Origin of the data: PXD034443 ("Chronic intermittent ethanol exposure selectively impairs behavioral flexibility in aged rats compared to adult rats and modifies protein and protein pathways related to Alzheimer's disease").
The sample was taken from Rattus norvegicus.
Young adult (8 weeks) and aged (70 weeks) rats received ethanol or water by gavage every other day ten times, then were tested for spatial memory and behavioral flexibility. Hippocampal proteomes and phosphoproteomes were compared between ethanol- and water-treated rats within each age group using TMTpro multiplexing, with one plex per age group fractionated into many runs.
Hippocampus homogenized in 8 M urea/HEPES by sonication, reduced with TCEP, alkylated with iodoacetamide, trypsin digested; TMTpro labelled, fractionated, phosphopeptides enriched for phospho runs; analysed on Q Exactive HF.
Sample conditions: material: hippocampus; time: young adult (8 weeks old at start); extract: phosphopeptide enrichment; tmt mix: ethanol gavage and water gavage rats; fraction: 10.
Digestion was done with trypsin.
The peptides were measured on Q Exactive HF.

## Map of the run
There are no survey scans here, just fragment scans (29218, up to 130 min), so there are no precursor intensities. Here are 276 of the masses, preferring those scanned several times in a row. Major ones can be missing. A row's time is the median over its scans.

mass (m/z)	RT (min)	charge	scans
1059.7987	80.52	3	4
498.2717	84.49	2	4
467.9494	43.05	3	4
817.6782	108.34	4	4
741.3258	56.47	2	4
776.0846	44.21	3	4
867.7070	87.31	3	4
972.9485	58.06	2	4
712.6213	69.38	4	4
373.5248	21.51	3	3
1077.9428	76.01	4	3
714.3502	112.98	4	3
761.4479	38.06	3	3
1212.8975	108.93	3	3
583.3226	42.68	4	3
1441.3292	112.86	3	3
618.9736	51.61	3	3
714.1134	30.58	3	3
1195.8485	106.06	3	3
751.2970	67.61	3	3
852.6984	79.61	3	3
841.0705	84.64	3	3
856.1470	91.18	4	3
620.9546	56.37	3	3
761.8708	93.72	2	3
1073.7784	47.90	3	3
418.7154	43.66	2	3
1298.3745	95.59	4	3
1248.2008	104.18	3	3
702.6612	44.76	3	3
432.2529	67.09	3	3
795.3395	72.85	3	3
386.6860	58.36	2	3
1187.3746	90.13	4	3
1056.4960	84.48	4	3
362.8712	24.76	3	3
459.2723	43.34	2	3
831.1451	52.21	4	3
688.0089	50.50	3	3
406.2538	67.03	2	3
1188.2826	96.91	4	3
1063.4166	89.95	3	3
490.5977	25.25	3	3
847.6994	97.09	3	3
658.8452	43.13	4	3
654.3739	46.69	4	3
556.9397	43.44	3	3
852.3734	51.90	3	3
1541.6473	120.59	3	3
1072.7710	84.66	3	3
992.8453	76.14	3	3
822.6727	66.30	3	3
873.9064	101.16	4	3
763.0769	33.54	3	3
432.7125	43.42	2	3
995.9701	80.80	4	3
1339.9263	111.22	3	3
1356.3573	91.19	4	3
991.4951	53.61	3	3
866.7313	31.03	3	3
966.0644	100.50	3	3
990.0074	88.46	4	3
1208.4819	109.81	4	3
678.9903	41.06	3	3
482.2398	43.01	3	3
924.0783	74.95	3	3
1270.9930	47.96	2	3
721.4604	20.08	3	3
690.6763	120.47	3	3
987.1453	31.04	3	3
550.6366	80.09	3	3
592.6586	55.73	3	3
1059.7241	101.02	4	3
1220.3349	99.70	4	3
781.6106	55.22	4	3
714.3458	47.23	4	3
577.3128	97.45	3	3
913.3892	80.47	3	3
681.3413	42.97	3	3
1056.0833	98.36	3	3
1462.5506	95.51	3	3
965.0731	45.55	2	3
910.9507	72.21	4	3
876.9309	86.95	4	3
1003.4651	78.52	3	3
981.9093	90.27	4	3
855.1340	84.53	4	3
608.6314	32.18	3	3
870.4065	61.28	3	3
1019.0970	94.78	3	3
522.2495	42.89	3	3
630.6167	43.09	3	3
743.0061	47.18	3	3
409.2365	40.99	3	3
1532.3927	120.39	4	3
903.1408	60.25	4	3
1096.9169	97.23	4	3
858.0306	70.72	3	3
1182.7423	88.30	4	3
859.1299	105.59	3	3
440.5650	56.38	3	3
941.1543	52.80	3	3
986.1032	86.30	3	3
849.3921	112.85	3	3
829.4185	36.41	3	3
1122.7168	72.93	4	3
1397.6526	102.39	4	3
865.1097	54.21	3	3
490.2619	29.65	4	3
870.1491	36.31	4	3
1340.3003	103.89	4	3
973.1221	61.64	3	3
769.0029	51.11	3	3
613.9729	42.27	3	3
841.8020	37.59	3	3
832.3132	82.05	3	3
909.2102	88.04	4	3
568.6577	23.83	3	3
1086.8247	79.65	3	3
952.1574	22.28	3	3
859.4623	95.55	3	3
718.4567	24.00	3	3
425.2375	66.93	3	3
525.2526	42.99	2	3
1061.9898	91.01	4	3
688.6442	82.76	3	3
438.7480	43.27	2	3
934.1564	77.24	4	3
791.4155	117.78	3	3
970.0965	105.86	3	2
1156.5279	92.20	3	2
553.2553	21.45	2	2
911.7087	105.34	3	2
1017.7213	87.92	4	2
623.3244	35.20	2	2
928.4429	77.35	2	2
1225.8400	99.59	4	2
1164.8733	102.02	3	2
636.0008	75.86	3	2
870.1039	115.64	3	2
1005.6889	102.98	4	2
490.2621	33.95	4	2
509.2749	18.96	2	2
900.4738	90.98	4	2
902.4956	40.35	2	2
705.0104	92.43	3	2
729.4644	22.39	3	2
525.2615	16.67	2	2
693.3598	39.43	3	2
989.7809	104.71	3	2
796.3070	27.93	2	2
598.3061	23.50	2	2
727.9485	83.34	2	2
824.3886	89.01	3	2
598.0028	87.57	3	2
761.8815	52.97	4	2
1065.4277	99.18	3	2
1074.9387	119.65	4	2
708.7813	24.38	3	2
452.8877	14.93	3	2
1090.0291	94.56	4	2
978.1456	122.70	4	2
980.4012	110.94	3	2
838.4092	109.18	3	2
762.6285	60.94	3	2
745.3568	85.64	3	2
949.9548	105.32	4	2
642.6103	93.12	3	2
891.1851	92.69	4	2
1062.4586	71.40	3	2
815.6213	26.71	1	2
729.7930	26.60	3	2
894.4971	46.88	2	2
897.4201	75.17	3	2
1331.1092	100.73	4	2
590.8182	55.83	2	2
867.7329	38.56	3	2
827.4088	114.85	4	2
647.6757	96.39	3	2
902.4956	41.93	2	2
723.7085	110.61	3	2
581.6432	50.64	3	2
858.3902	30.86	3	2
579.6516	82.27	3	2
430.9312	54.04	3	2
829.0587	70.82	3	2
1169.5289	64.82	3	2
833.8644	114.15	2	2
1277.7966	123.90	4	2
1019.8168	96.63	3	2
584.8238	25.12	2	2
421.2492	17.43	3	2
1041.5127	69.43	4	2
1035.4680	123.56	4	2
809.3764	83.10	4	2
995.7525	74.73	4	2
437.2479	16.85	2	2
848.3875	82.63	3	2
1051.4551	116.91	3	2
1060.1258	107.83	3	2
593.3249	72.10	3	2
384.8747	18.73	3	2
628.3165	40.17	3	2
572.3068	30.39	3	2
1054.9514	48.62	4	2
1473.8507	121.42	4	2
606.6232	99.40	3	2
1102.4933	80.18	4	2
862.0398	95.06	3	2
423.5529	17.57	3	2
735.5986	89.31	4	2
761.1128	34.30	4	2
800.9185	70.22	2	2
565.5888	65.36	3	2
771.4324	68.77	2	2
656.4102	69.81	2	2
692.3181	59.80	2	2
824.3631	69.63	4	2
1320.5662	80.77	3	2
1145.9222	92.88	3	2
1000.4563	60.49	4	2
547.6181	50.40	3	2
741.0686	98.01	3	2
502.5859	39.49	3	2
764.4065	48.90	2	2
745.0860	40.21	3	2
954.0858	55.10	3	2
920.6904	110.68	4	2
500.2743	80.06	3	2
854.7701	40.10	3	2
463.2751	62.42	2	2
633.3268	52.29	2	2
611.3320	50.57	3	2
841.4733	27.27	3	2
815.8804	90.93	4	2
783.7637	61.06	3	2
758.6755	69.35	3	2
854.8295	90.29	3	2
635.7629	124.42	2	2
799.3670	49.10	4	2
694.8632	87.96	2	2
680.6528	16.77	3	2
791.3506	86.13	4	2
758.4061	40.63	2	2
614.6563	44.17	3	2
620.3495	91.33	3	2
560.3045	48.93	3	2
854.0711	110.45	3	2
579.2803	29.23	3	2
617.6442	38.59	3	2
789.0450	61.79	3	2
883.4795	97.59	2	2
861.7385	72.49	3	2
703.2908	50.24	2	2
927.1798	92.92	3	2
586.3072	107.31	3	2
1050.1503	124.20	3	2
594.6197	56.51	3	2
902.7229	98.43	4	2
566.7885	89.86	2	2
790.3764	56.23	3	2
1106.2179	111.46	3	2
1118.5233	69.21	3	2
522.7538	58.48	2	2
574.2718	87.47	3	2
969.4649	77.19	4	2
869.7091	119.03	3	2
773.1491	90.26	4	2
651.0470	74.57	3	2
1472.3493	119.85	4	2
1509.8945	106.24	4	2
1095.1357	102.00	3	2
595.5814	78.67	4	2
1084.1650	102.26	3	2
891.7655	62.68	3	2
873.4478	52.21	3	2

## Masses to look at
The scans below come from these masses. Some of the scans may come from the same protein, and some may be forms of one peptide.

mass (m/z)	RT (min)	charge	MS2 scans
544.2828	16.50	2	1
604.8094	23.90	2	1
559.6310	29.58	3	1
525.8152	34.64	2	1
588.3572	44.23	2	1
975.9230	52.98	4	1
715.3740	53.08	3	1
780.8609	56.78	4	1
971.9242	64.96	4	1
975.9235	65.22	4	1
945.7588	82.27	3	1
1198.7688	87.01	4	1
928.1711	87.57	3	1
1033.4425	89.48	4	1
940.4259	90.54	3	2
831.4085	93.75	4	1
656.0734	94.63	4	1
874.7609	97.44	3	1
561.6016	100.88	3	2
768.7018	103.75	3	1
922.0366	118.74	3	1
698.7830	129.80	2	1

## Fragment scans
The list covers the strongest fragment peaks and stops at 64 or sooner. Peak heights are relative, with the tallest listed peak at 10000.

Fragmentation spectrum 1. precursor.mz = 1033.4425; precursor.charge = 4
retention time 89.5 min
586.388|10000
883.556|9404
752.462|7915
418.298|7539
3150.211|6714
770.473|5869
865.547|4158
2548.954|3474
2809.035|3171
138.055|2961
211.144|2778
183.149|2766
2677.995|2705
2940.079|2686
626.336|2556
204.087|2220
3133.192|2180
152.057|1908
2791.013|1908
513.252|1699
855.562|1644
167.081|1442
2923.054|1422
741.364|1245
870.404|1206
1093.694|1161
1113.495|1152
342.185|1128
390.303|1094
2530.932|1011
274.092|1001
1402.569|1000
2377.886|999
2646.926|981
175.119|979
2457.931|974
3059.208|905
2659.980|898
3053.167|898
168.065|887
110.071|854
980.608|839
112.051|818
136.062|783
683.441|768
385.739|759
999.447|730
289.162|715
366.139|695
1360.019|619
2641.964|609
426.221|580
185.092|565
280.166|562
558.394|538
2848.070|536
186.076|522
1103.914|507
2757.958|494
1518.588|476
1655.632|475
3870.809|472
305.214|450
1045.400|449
Peptide: (tmtpro)-LPAPSLPLMMEGNGNGHEHC(cam)S(ph)DC(cam)ENEEDISHNR [very strong]
Source protein: Glycylpeptide N-tetradecanoyltransferase 1 (Nmt1, Q8K1Q0)
Annotation:
  110.071 immonium H
  167.081 internal PS-H2O
  175.119 y1
  183.149 internal LP-CO
  185.092 internal PS
  211.144 internal LP
  289.162 y2
  305.214 intact tag
  342.185 internal PLM
  390.303 a1
  418.298 b1
  426.221 y3
  513.252 y4
  558.394 a3
  586.388 b3
  626.336 y5
  683.441 b4
  741.364 y6
  752.462 b5-H2O
  770.473 b5
  855.562 a6
  865.547 b6-H2O
  870.404 y7
  883.556 b6
  980.608 b7
  999.447 y8
  1093.694 b8
  1103.914 y18-H3PO4++
  1113.495 y9
  1402.569 y11
  2377.886 y20-H3PO4
  2548.954 y22-H3PO4
  2646.926 y22
  2677.995 y23-H3PO4
  2757.958 y23-H2O
  2809.035 y24-H3PO4
  2940.079 y25-H3PO4
  3053.167 y26-H3PO4
  3150.211 y27-H3PO4

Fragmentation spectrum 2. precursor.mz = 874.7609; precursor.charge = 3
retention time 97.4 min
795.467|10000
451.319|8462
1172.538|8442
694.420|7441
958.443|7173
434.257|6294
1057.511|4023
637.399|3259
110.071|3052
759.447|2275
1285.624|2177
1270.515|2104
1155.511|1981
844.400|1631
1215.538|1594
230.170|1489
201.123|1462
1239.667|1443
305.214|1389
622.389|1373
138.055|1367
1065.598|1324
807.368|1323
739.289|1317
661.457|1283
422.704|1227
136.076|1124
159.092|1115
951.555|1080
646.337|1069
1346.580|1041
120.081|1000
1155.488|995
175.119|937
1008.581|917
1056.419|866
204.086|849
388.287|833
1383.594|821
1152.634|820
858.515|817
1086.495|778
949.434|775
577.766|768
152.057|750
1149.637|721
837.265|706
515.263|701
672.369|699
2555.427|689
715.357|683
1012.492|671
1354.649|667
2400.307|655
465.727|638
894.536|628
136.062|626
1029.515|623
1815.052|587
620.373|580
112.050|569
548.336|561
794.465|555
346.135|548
Peptide: (tmtpro)-EPN(deam)S(ph)ENVDISSGGGVTGWK(tmtpro) [strong]
Source protein: Ras-related protein Rab-10 (Rab10, P35281)
Annotation:
  159.092 immonium W
  201.123 internal IS
  305.214 intact tag
  434.257 b1
  451.319 y1
  620.373 y2-NH3
  637.399 y2
  646.337 b3
  694.420 y3
  715.357 b4-H3PO4
  795.467 y4
  844.400 b5-H3PO4
  894.536 y5
  951.555 y6
  958.443 b6-H3PO4
  1008.581 y7
  1056.419 b6
  1057.511 b7-H3PO4
  1065.598 y8
  1086.495 y18-NH3++
  1152.634 y9
  1155.488 b7
  1172.538 b8-H3PO4
  1239.667 y10
  1270.515 b8
  1285.624 b9-H3PO4
  1383.594 b9

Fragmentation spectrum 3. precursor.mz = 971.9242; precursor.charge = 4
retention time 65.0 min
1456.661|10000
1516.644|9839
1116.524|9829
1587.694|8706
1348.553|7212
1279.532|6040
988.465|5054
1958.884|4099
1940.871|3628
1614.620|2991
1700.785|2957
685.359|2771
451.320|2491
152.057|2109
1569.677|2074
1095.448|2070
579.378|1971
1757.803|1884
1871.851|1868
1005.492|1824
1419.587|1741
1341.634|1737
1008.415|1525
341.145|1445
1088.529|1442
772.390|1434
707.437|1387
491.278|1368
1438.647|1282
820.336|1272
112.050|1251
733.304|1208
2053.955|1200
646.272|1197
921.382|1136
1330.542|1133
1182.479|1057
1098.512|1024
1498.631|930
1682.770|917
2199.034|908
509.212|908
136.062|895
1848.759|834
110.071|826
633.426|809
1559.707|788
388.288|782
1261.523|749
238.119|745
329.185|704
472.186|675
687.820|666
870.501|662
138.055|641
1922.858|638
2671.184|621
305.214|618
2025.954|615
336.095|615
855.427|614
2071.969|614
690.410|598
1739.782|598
Peptide: (tmtpro)-AN(deam)GHSTDQPQDMLGNSLQAPAS(ph)PSSSTSSHC(cam)SSR [strong]
Source protein: Paralemmin A kinase anchor protein (Pakap, A0A8I6A5A3)
Annotation:
  110.071 immonium H
  305.214 intact tag
  336.095 internal PAS(ph)
  341.145 internal DQP
  472.186 internal PQDM
  491.278 b2
  509.212 y4
  646.272 y5
  685.359 b4
  733.304 y6
  772.390 b5
  820.336 y7
  855.427 b6-H2O
  921.382 y8
  988.465 b7
  1008.415 y9
  1088.529 a8
  1095.448 y10
  1098.512 b8-H2O
  1116.524 b8
  1182.479 y11
  1261.523 y12-H2O
  1279.532 y12
  1341.634 b10
  1348.553 y13-H3PO4
  1419.587 y14-H3PO4
  1438.647 b11-H2O
  1456.661 b11
  1516.644 y15-H3PO4
  1559.707 a12
  1569.677 b12-H2O
  1587.694 b12
  1614.620 y15
  1682.770 b13-H2O
  1700.785 b13
  1739.782 b14-H2O
  1757.803 b14
  1871.851 b15
  1940.871 b16-H2O
  1958.884 b16
  2053.955 b17-H2O
  2071.969 b17
  2671.184 y26-H3PO4

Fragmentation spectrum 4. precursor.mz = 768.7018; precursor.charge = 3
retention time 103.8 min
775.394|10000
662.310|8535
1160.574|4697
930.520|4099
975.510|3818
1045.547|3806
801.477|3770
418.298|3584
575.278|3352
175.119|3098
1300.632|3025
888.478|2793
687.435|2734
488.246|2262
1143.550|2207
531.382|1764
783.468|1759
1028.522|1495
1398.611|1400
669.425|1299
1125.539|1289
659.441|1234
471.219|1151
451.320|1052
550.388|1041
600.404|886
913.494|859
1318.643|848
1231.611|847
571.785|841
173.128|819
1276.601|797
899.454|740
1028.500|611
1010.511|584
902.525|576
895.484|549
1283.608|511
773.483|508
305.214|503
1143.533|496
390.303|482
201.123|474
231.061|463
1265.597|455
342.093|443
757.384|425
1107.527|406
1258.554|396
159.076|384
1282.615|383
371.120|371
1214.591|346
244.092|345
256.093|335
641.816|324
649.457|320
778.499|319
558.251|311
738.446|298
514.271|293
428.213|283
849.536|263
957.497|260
Peptide: (tmtpro)-LLS(ph)SNEDDASILSSPTDR [moderate]; alternatively (tmtpro)-LLSS(ph)NEDDASILSSPTDR [very weak]
The fragments leave the site open.
Source protein: Mediator of RNA polymerase II transcription subunit 24 (Med24, Q4V8B3)
Annotation (best match):
  159.076 internal AS
  173.128 internal SI-CO
  175.119 y1
  201.123 internal SI
  231.061 internal DD
  244.092 internal NE
  305.214 intact tag
  390.303 a1
  418.298 b1
  471.219 y4-NH3
  488.246 y4
  531.382 b2
  558.251 y5-NH3
  575.278 y5
  600.404 b3-H3PO4
  662.310 y6
  687.435 b4-H3PO4
  757.384 y7-H2O
  775.394 y7
  801.477 b5-H3PO4
  888.478 y8
  899.454 b5
  930.520 b6-H3PO4
  957.497 y9-H2O
  975.510 y9
  1028.500 b6
  1045.547 b7-H3PO4
  1143.533 b7
  1160.574 b8-H3PO4
  1231.611 b9-H3PO4
  1258.554 b8
  1276.601 y12
  1318.643 b10-H3PO4
  1398.611 b10-H2O

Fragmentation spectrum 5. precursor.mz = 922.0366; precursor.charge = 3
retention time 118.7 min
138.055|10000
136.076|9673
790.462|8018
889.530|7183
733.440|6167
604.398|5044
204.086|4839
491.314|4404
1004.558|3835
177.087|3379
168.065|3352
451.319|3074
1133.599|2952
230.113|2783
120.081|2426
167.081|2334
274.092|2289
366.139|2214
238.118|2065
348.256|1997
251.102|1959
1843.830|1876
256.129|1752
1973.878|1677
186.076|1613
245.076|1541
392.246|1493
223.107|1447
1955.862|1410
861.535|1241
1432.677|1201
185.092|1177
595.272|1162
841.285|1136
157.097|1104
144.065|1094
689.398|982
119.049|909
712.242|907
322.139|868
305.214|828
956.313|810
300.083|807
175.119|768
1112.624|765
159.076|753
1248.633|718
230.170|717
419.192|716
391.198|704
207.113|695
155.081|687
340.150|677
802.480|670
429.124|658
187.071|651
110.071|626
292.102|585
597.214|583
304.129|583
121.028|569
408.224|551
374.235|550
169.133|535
Peptide: (tmtpro)-SVIEGVDEDS(ph)DLS(ph)DDEPSAYSA [strong]; alternatively (tmtpro)-SVIEGVDEDS(ph)DLSDDEPS(ph)AYSA [very weak]
The fragments leave the site open.
Source protein: Lysosomal cobalamin transport escort protein LMBD1 (Lmbrd1, Q6AZ61)
Annotation (best match):
  136.076 immonium Y
  157.097 internal GV
  159.076 y2-H2O
  167.081 internal PS-H2O
  177.087 y2
  185.092 internal PS
  187.071 internal EG
  223.107 internal YS-CO
  238.118 internal PSA-H2O
  245.076 internal DE
  251.102 internal YS
  256.129 internal PSA
  305.214 intact tag
  322.139 y3-H2O
  340.150 y3
  392.246 b1
  419.192 internal PSAY
  491.314 b2
  595.272 y6
  604.398 b3
  733.440 b4
  790.462 b5
  861.535 a6
  889.530 b6
  1004.558 b7
  1133.599 b8
  1248.633 b9
  1432.677 b11-H3PO4

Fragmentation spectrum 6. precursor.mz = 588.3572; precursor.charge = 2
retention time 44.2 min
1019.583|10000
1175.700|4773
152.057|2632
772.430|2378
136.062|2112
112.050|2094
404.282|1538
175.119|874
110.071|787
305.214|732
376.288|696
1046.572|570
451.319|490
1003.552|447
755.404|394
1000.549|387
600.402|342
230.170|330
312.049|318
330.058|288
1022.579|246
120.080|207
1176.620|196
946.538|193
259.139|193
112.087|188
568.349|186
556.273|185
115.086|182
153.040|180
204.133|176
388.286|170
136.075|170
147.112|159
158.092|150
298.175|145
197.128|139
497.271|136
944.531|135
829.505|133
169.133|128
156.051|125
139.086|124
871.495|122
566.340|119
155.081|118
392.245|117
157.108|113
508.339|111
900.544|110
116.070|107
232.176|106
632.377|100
Peptide: (tmtpro)-VPVTQATR [moderate]
Source protein: Protein transport protein SEC23 (Sec23a, F7F6X6), if the peptide is right
Annotation:
  112.087 immonium R-NH3
  157.108 y1-H2O
  158.092 y1-NH3
  175.119 y1
  259.139 y2-NH3
  305.214 intact tag
  376.288 a1
  404.282 b1
  600.402 b3
  755.404 y7-NH3
  772.430 y7
  829.505 b5
  900.544 b6
  1175.700 p

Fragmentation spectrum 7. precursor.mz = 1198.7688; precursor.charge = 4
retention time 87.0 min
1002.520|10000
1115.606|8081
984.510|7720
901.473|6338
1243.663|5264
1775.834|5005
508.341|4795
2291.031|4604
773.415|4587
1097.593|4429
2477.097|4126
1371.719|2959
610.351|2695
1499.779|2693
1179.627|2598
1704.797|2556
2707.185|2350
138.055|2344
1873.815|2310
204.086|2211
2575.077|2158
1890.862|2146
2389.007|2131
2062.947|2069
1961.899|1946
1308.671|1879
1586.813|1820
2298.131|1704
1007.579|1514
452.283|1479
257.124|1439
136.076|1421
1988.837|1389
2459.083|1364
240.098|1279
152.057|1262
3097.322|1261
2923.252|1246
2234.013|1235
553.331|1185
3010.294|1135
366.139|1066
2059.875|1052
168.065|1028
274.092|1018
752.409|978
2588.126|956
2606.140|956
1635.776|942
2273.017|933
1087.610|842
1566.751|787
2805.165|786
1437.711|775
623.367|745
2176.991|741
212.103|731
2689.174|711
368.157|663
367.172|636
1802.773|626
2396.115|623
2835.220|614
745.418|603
Peptide: (tmtpro)-FTGYQTIQQQSSSETEGEGGNTADAS(ph)S(ph)EEEGDRVEDGK(tmtpro) [very strong]
Source protein: Hepatoma-derived growth factor-related protein 3 (Hdgfl3, Q923W4)
Annotation:
  136.076 immonium Y
  257.124 internal QQ
  452.283 b1
  508.341 y2
  553.331 b2
  610.351 b3
  623.367 y3
  745.418 a4
  752.409 y4
  773.415 b4
  901.473 b5
  984.510 b6-H2O
  1002.520 b6
  1007.579 y6
  1087.610 a7
  1097.593 b7-H2O
  1115.606 b7
  1179.627 y8
  1243.663 b8
  1308.671 y9
  1371.719 b9
  1437.711 y10
  1499.779 b10
  1566.751 y11
  1586.813 b11
  1635.776 y12-H3PO4
  1802.773 y13-H3PO4
  1873.815 y14-H3PO4
  1988.837 y15-H3PO4
  2059.875 y16-H3PO4
  2389.007 y20-H3PO4
  2575.077 y22-H3PO4
  2805.165 y24-H3PO4

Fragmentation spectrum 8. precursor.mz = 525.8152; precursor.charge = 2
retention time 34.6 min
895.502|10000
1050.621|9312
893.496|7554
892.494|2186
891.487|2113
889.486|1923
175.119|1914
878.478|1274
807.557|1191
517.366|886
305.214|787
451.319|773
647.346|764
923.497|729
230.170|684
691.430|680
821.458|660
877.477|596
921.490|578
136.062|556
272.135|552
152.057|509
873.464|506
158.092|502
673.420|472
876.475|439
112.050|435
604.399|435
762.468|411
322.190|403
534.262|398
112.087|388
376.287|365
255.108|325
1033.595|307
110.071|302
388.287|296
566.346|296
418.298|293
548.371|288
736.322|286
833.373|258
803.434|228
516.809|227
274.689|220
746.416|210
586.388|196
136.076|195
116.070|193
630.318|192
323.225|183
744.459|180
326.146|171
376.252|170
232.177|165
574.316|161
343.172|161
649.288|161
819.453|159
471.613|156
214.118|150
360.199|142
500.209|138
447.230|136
Peptide: (tmtpro)-VISSANR [strong]
Source protein: Large ribosomal subunit protein uL2 (Rpl8, P62919)
Annotation:
  112.087 immonium R-NH3
  158.092 y1-NH3
  175.119 y1
  272.135 y2-NH3
  305.214 intact tag
  343.172 y3-NH3
  360.199 y3
  376.287 a1
  447.230 y4
  516.809 p-H2O++
  517.366 b2
  534.262 y5
  586.388 b3-H2O
  604.399 b3
  630.318 y6-NH3
  647.346 y6
  673.420 b4-H2O
  691.430 b4
  744.459 b5-H2O
  762.468 b5
  1050.621 p

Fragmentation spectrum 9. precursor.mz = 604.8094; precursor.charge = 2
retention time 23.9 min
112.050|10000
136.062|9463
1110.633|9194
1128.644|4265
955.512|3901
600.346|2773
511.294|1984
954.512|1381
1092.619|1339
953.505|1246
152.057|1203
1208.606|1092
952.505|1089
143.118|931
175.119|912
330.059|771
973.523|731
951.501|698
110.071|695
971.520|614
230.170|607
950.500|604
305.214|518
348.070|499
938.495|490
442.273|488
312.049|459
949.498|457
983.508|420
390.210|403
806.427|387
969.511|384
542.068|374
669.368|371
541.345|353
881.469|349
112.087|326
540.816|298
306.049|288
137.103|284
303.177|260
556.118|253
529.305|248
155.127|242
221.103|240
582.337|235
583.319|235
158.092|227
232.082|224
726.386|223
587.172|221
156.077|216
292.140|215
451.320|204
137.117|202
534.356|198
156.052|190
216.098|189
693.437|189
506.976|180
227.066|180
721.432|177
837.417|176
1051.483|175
Peptide: (tmtpro)-HS(ph)PLSQR [strong]
Source protein: TANK-binding kinase 1-binding protein 1 (Tbkbp1, Q6DG50)
Annotation:
  110.071 immonium H
  112.087 immonium R-NH3
  158.092 y1-NH3
  175.119 y1
  303.177 y2
  305.214 intact tag
  390.210 y3
  442.273 b1
  511.294 b2-H3PO4
  582.337 y5-H2O
  583.319 y5-NH3
  600.346 y5
  669.368 y6-H3PO4
  721.432 b4-H3PO4
  1208.606 p

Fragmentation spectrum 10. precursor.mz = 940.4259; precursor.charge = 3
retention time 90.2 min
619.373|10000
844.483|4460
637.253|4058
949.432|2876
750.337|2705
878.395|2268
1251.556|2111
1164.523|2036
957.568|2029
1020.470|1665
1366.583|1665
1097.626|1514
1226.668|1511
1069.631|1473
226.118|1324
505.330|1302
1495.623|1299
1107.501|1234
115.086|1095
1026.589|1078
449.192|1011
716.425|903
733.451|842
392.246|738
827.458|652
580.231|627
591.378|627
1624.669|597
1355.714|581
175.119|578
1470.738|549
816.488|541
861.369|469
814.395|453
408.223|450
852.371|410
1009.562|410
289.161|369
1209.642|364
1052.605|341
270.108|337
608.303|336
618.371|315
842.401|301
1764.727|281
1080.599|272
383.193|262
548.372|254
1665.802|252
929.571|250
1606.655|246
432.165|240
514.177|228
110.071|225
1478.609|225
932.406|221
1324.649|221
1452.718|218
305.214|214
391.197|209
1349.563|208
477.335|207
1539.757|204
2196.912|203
Peptide: (tmtpro)-SLNPQIS(ph)AEEDSGSAAQLGMC(cam)NR [very strong]
Source protein: Huntingtin (Htt, P51111)
Annotation:
  175.119 y1
  226.118 internal PQ
  289.161 y2
  305.214 intact tag
  392.246 b1
  432.165 y3-NH3
  449.192 y3
  477.335 a2
  505.330 b2
  580.231 y4
  591.378 a3
  619.373 b3
  637.253 y5
  716.425 b4
  750.337 y6
  816.488 a5
  827.458 b5-NH3
  844.483 b5
  861.369 y7-NH3
  878.395 y7
  929.571 a6
  932.406 y8-NH3
  949.432 y8
  957.568 b6
  1020.470 y9
  1026.589 b7-H3PO4
  1097.626 b8-H3PO4
  1107.501 y10
  1164.523 y11
  1226.668 b9-H3PO4
  1251.556 y12
  1324.649 b9
  1349.563 y13-NH3
  1355.714 b10-H3PO4
  1366.583 y13
  1470.738 b11-H3PO4
  1478.609 y14-NH3
  1495.623 y14
  1606.655 y15-H2O
  1624.669 y15
  1764.727 y17-H3PO4

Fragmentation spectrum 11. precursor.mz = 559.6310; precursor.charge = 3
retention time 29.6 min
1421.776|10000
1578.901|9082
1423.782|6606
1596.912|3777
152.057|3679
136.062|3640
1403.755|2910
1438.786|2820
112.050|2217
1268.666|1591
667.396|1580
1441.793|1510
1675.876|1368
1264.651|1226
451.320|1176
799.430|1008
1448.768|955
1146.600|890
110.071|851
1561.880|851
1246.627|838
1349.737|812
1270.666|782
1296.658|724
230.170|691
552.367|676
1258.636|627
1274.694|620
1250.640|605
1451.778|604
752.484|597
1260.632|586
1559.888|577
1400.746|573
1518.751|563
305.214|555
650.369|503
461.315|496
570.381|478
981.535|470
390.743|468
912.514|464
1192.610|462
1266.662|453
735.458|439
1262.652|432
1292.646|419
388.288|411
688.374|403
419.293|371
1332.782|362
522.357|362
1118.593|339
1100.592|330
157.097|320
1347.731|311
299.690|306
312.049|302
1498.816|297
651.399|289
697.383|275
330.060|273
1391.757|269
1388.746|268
Peptide: (tmtpro)-RHS(ph)LSC(cam)TK(tmtpro) [strong]
Source protein: Huntingtin (Htt, P51111)
Annotation:
  110.071 immonium H
  299.690 b2++
  305.214 intact tag
  390.743 b4-H3PO4++
  451.320 y1
  461.315 b1
  552.367 y2
  570.381 a2
  667.396 b3-H3PO4
  799.430 y4
  912.514 y5
  981.535 y6-H3PO4
  1118.593 y7-H3PO4

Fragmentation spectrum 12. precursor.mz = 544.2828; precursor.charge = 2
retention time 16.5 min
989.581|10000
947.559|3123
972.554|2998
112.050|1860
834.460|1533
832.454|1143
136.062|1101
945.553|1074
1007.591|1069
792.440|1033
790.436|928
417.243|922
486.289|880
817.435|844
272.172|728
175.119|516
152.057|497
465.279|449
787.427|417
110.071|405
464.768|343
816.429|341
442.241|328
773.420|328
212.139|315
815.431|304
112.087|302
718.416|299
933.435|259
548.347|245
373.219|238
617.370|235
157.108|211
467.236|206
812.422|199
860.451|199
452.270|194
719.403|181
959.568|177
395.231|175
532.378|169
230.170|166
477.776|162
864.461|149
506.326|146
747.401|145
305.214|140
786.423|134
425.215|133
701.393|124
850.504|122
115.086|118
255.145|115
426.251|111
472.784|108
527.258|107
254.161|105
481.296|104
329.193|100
Peptide: unidentified

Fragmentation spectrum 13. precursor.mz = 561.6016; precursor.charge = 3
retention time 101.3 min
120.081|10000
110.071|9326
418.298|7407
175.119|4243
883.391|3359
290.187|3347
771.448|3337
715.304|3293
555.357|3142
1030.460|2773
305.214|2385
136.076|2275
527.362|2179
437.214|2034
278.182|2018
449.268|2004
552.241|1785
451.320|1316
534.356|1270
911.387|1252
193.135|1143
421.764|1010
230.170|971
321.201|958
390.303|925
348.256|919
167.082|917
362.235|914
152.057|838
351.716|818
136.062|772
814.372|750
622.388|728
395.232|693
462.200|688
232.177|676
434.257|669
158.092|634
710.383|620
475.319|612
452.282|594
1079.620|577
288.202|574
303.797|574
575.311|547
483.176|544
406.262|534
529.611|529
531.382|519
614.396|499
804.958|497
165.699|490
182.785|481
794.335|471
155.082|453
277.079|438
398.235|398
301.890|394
Peptide: (tmtpro)-LHFS(ph)VYDFDR [very strong]
Source protein: Synaptotagmin-3 (Syt3, P40748) (or a close relative)
Annotation:
  110.071 immonium H
  120.081 immonium F
  136.076 immonium Y
  158.092 y1-NH3
  175.119 y1
  278.182 b2++
  305.214 intact tag
  351.716 b3++
  390.303 a1
  418.298 b1
  437.214 y3
  527.362 a2
  552.241 y4
  555.357 b2
  715.304 y5
  771.448 b4-H3PO4
  814.372 y6
  883.391 y7-H3PO4
  1030.460 y8-H3PO4

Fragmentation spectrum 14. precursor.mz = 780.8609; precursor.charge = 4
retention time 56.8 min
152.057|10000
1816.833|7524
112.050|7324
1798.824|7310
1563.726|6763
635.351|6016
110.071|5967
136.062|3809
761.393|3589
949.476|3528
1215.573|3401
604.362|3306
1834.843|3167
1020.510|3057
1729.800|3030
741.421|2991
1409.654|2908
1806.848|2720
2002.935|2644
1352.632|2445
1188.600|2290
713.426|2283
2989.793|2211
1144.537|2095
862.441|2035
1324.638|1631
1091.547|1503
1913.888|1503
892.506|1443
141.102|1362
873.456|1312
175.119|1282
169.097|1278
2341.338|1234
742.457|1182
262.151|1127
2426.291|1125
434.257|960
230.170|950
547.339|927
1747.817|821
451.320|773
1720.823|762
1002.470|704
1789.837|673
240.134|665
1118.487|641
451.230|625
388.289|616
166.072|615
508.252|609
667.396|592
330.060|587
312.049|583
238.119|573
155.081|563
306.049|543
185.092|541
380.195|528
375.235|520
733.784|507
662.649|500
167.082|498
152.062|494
Peptide: (tmtpro)-ELGHC(cam)GGEAHGPGPSSPAASTGS(ph)PYLSR [very strong]
Source protein: Serine/threonine-protein kinase LMTK2 (Lmtk2, D3ZBH5)
Annotation:
  110.071 immonium H
  141.102 internal PA-CO
  155.081 internal GP
  167.082 internal PS-H2O
  169.097 internal PA
  175.119 y1
  185.092 internal PS
  240.134 internal PAA
  262.151 y2
  375.235 y3
  434.257 b1
  451.230 b5++
  508.252 b7++
  547.339 b2
  604.362 b3
  635.351 y5
  713.426 a4
  741.421 b4
  761.393 y7-H3PO4
  862.441 y8-H3PO4
  949.476 y9-H3PO4
  1020.510 y10-H3PO4
  1091.547 y11-H3PO4
  1118.487 y10
  1144.537 b8
  1188.600 y12-H3PO4
  1215.573 b9
  1324.638 a10
  1352.632 b10
  1409.654 b11
  1563.726 b13
  1729.800 b15-H2O
  1747.817 b15
  1806.848 a16
  1816.833 b16-H2O
  1834.843 b16
  1913.888 b17-H2O
  2002.935 b18

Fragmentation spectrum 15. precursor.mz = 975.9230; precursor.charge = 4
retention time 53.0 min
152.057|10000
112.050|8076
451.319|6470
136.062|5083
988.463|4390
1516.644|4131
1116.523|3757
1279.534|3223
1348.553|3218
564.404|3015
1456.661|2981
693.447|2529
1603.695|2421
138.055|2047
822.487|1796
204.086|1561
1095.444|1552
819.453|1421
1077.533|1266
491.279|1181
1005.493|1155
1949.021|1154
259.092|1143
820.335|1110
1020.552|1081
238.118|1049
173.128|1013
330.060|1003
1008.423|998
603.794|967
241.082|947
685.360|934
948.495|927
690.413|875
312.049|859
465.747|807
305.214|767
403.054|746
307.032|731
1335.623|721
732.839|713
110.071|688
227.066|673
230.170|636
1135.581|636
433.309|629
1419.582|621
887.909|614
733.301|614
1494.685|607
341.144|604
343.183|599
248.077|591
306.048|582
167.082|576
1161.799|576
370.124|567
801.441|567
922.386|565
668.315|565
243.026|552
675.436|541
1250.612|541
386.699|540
Peptide: (tmtpro)-AN(deam)GHS(ph)TDQPQDM(ox)LGNSLQAPASPSSSTSSHC(cam)SSR [weak]
Source protein: Paralemmin A kinase anchor protein (Pakap, A0A8I6A5A3), if the peptide is right
Annotation:
  110.071 immonium H
  305.214 intact tag
  343.183 b4++
  491.279 b2
  685.360 b4
  733.301 y6
  820.335 y7
  1008.423 y9
  1095.444 y10
  1279.534 y12
  1348.553 y13-H2O
  1419.582 y14-H2O
  1516.644 y15-H2O

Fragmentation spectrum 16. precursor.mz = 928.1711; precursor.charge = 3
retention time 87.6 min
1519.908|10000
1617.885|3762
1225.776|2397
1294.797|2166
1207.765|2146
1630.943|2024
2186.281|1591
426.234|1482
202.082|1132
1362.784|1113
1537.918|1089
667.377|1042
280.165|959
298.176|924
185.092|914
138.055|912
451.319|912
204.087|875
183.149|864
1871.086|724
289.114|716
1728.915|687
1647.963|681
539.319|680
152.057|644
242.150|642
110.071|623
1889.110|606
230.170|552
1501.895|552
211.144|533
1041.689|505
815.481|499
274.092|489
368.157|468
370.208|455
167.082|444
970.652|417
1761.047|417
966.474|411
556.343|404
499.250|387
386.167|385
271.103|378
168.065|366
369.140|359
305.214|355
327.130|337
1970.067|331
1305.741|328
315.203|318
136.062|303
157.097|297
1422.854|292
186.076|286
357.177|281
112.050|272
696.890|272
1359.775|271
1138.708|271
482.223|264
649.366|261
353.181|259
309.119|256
Peptide: not identified

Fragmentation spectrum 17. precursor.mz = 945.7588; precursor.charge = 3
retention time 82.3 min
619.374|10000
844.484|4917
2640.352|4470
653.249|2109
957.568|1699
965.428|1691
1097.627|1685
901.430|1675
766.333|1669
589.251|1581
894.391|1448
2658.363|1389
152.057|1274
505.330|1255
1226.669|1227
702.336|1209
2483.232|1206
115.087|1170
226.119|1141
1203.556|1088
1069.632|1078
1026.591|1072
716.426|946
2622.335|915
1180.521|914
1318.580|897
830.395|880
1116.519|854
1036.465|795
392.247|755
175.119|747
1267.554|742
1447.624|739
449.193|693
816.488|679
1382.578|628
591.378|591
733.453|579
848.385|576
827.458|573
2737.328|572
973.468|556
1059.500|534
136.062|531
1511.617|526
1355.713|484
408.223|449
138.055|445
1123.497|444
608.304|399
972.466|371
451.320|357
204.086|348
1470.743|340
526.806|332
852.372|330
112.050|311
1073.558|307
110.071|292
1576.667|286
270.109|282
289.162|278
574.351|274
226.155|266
Relative to scan 10, the neutral mass is about 16.00 Da heavier. Recurring here: that scan's b2, b3, b4, b5, b6, y1, y2 and y3. Shifted by that mass: that scan's y5 to 653.249, y6 to 766.333, y7 to 894.391, y8 to 965.428, y9 to 1036.465.
Peptide: (tmtpro)-SLNPQIS(ph)AEEDSGSAAQLGM(ox)C(cam)NR [very strong]
Source protein: Huntingtin (Htt, P51111)
Annotation:
  175.119 y1
  226.119 internal PQ
  289.162 y2
  392.247 b1
  449.193 y3
  505.330 b2
  589.251 y5-CH4SO
  591.378 a3
  619.374 b3
  653.249 y5
  702.336 y6-CH4SO
  716.426 b4
  766.333 y6
  816.488 a5
  827.458 b5-NH3
  830.395 y7-CH4SO
  844.484 b5
  894.391 y7
  901.430 y8-CH4SO
  957.568 b6
  965.428 y8
  972.466 y9-CH4SO
  1026.591 b7-H3PO4
  1036.465 y9
  1059.500 y10-CH4SO
  1097.627 b8-H3PO4
  1116.519 y11-CH4SO
  1123.497 y10
  1180.521 y11
  1203.556 y12-CH4SO
  1226.669 b9-H3PO4
  1267.554 y12
  1318.580 y13-CH4SO
  1355.713 b10-H3PO4
  1382.578 y13
  1447.624 y14-CH4SO
  1470.743 b11-H3PO4
  1511.617 y14
  1576.667 y15-CH4SO

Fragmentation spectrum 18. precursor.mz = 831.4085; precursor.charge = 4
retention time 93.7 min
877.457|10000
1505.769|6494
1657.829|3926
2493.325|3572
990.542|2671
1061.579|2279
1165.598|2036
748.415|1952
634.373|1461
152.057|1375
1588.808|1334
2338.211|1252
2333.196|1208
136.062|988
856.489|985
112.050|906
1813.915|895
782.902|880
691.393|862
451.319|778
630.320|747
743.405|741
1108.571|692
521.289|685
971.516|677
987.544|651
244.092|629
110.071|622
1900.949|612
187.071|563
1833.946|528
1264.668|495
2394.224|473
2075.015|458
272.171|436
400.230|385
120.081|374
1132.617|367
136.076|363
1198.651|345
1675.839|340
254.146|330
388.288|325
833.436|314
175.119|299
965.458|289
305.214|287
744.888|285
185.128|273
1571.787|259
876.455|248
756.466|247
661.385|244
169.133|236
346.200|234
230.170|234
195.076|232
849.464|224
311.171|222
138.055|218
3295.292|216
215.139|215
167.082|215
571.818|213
Peptide: (tmtpro)-SEIGGELAASSSGVST(ph)PGSVGHDIITEQPR [moderate]; alternatively (tmtpro)-SEIGGELAASSSGVS(ph)TPGSVGHDIITEQPR [very weak]
The fragments leave the site open.
Source protein: Huntingtin (Htt, P51111)
Annotation (best match):
  110.071 immonium H
  175.119 y1
  185.128 internal LA
  187.071 internal GE
  215.139 internal IT
  244.092 internal GGE
  272.171 y2
  305.214 intact tag
  400.230 y3
  521.289 b2
  630.320 y5
  634.373 b3
  691.393 b4
  743.405 y6
  748.415 b5
  849.464 a6
  856.489 y7
  877.457 b6
  965.458 y18++
  971.516 y8
  990.542 b7
  1061.579 b8
  1108.571 y9
  1132.617 b9
  1165.598 y10
  1264.668 y11
  1505.769 y14
  1588.808 y15-H3PO4
  1675.839 y16-H3PO4

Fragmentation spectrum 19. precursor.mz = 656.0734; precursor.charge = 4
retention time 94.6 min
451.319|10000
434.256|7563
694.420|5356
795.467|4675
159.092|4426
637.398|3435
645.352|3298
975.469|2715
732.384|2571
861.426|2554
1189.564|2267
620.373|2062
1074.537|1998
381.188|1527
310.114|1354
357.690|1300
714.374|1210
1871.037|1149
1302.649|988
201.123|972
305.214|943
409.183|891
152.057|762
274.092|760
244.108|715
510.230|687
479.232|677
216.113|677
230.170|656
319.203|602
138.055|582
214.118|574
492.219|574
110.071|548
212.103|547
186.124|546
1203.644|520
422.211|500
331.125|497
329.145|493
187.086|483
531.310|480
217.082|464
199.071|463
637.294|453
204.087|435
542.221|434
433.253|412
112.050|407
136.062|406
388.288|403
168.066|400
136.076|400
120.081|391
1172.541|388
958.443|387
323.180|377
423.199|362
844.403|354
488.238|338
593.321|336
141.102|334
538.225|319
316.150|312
Compared with scan 2, this peptide measures about 1.00 Da lighter. Shared peaks include that scan's b1, y1, y2, y3 and y4. Shifted by that mass: that scan's b3 to 645.352.
Peptide: (tmtpro)-EPNSENVDISS(ph)GGGVTGWK(tmtpro) [weak]; alternatively (tmtpro)-EPNSENVDIS(ph)SGGGVTGWK(tmtpro) [weak]
The fragments leave the site open.
Source protein: Ras-related protein Rab-10 (Rab10, P35281)
Annotation (best match):
  159.092 immonium W
  186.124 internal NV-CO
  199.071 internal SE-H2O
  201.123 internal IS
  212.103 internal PN
  214.118 internal NV
  216.113 internal GW-CO
  217.082 internal SE
  244.108 internal GW
  305.214 intact tag
  316.150 internal DIS
  319.203 y2++
  329.145 internal NVD
  331.125 internal NSE
  434.256 b1
  451.319 y1
  531.310 b2
  542.221 internal PNSEN
  620.373 y2-NH3
  637.398 y2
  645.352 b3
  694.420 y3
  714.374 b4-H2O
  732.384 b4
  795.467 y4
  844.403 b5-NH3
  861.426 b5
  958.443 b6-NH3
  975.469 b6
  1074.537 b7
  1172.541 b8-NH3
  1189.564 b8
  1302.649 b9

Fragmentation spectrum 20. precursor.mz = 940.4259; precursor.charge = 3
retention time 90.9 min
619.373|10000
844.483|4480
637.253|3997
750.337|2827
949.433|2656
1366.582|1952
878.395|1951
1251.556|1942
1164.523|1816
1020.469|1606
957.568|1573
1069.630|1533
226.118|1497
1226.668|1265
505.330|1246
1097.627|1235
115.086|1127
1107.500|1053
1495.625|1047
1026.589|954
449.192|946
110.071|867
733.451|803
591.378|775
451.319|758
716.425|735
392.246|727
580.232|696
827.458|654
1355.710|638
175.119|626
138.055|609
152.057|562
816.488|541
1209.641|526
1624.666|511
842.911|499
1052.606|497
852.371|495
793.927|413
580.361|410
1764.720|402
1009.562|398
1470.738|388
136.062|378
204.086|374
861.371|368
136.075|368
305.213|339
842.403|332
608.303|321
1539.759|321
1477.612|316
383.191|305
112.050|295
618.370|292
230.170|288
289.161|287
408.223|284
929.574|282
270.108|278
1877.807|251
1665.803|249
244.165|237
The same precursor as scan 10. The peaks in common include that scan's y8, y9, y10, y11, y12, y13, y14 and y15.
Peptide: (tmtpro)-SLNPQIS(ph)AEEDSGSAAQLGMC(cam)NR [very strong]
Source protein: Huntingtin (Htt, P51111)
Annotation:
  175.119 y1
  226.118 internal PQ
  289.161 y2
  305.213 intact tag
  392.246 b1
  449.192 y3
  505.330 b2
  580.232 y4
  591.378 a3
  619.373 b3
  637.253 y5
  716.425 b4
  750.337 y6
  816.488 a5
  827.458 b5-NH3
  844.483 b5
  861.371 y7-NH3
  878.395 y7
  929.574 a6
  949.433 y8
  957.568 b6
  1020.469 y9
  1026.589 b7-H3PO4
  1097.627 b8-H3PO4
  1107.500 y10
  1164.523 y11
  1226.668 b9-H3PO4
  1251.556 y12
  1355.710 b10-H3PO4
  1366.582 y13
  1470.738 b11-H3PO4
  1477.612 y14-H2O
  1495.625 y14
  1624.666 y15
  1764.720 y17-H3PO4
  1877.807 y18-H3PO4

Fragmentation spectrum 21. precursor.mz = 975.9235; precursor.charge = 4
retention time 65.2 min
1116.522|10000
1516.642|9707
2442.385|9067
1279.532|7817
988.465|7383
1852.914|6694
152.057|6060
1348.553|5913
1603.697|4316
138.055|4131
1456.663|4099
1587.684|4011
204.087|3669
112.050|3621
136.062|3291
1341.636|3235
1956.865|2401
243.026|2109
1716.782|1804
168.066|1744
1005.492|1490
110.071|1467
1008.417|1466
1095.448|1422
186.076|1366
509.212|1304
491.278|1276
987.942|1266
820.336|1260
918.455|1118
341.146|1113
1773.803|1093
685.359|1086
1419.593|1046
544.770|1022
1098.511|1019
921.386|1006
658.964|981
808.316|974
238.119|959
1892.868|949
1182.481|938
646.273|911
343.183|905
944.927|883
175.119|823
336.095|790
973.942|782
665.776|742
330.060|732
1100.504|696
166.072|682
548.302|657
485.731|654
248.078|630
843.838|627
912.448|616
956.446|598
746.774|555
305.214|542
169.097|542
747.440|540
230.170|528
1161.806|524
Against scan 3, the neutral mass is about 16.00 Da heavier. Recurring here: scan 3's y4, y5, y7, y8, y9, y10, y11 and y12.
Peptide: (tmtpro)-AN(deam)GHS(ph)TDQPQDM(ox)LGNSLQAPASPSSSTSSHC(cam)SSR [strong]
Source protein: Paralemmin A kinase anchor protein (Pakap, A0A8I6A5A3)
Annotation:
  110.071 immonium H
  175.119 y1
  305.214 intact tag
  341.146 internal DQP
  343.183 b4++
  485.731 b7-H3PO4++
  491.278 b2
  509.212 y4
  548.302 b3
  646.273 y5
  685.359 b4
  820.336 y7
  921.386 y8
  1008.417 y9
  1095.448 y10
  1098.511 b8-H3PO4
  1100.504 y22-H2O++
  1182.481 y11
  1279.532 y12
  1348.553 y13-H2O
  1419.593 y14-H2O
  1516.642 y15-H2O
  1587.684 y16-H2O
  1956.865 b16-H3PO4

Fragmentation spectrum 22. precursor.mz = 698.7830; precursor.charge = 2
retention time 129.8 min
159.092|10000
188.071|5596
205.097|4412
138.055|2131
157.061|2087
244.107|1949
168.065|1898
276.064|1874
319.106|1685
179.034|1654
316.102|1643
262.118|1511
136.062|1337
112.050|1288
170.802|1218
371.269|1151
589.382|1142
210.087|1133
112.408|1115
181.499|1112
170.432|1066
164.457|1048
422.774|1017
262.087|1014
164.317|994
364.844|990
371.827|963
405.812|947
Peptide: no reliable match

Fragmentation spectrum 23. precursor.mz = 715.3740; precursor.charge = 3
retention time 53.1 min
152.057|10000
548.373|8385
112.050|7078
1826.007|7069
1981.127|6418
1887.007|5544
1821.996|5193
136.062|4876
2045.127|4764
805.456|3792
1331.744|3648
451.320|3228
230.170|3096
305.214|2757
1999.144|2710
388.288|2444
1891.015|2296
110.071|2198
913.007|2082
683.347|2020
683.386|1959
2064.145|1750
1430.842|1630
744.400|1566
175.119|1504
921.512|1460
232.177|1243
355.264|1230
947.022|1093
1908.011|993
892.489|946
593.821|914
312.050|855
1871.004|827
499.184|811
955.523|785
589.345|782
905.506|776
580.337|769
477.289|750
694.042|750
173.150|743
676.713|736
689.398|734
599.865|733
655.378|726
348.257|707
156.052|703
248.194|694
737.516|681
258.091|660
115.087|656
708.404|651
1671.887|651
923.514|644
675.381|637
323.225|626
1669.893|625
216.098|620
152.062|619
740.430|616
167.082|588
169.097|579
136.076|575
Peptide: (tmtpro)-K(tmtpro)M(ox)S(ph)SGGSPC(cam)PK(tmtpro) [strong]
Source protein: Sprouty RTK signaling antagonist 3 (Spry3, B5DF90)
Annotation:
  305.214 intact tag
  451.320 y1
  477.289 b3-H3PO4++
  548.373 y2
  694.042 p-CH4SO+++
  708.404 y3
  737.516 b1
  805.456 y4
  892.489 y5

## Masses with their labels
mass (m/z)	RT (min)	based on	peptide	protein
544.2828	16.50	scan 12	not assigned	-
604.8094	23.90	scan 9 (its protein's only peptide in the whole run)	(tmtpro)-HS(ph)PLSQR	Tbkbp1 (rests on one peptide)
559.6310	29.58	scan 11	(tmtpro)-RHS(ph)LSC(cam)TK(tmtpro)	Htt
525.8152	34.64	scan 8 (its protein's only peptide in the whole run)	(tmtpro)-VISSANR	Rpl8 (rests on one peptide)
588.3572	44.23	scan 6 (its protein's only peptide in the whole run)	(tmtpro)-VPVTQATR (uncertain)	Sec23a, if the peptide is right (rests on one peptide)
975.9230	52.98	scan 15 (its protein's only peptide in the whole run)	(tmtpro)-AN(deam)GHS(ph)TDQPQDM(ox)LGNSLQAPASPSSSTSSHC(cam)SSR (only a guess)	Pakap, if the peptide is right (rests on one peptide)
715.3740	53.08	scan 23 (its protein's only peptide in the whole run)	(tmtpro)-K(tmtpro)M(ox)S(ph)SGGSPC(cam)PK(tmtpro)	Spry3 (rests on one peptide)
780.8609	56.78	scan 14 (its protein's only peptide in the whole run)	(tmtpro)-ELGHC(cam)GGEAHGPGPSSPAASTGS(ph)PYLSR	Lmtk2 (rests on one peptide)
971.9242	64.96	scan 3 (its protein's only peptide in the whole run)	(tmtpro)-AN(deam)GHSTDQPQDMLGNSLQAPAS(ph)PSSSTSSHC(cam)SSR	Pakap (rests on one peptide)
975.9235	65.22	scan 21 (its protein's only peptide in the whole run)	(tmtpro)-AN(deam)GHS(ph)TDQPQDM(ox)LGNSLQAPASPSSSTSSHC(cam)SSR	Pakap (rests on one peptide)
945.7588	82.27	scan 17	(tmtpro)-SLNPQIS(ph)AEEDSGSAAQLGM(ox)C(cam)NR	Htt
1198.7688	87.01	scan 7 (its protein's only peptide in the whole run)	(tmtpro)-FTGYQTIQQQSSSETEGEGGNTADAS(ph)S(ph)EEEGDRVEDGK(tmtpro)	Hdgfl3 (rests on one peptide)
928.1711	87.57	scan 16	not assigned	-
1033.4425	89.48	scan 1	(tmtpro)-LPAPSLPLMMEGNGNGHEHC(cam)S(ph)DC(cam)ENEEDISHNR	Nmt1
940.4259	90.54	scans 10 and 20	(tmtpro)-SLNPQIS(ph)AEEDSGSAAQLGMC(cam)NR	Htt
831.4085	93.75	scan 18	(tmtpro)-SEIGGELAASSSGVST(ph)PGSVGHDIITEQPR (site uncertain)	Htt
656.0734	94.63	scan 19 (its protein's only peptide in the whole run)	(tmtpro)-EPNSENVDISS(ph)GGGVTGWK(tmtpro) (site uncertain)	Rab10 (rests on one peptide)
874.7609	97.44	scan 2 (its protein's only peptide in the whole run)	(tmtpro)-EPN(deam)S(ph)ENVDISSGGGVTGWK(tmtpro)	Rab10 (rests on one peptide)
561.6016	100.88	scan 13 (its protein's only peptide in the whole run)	(tmtpro)-LHFS(ph)VYDFDR	Syt3 (or a close relative) (rests on one peptide)
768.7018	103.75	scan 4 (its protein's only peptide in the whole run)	(tmtpro)-LLS(ph)SNEDDASILSSPTDR (site uncertain)	Med24 (rests on one peptide)
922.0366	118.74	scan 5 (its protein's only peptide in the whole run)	(tmtpro)-SVIEGVDEDS(ph)DLS(ph)DDEPSAYSA (site uncertain)	Lmbrd1 (rests on one peptide)
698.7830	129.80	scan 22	not assigned	-

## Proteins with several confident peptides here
- Scans 10, 11, 17, 18 and 20: 3 peptides of Huntingtin (Htt, P51111). These scans cover residues 442-471 and 1831-1861 of its 3110 residues.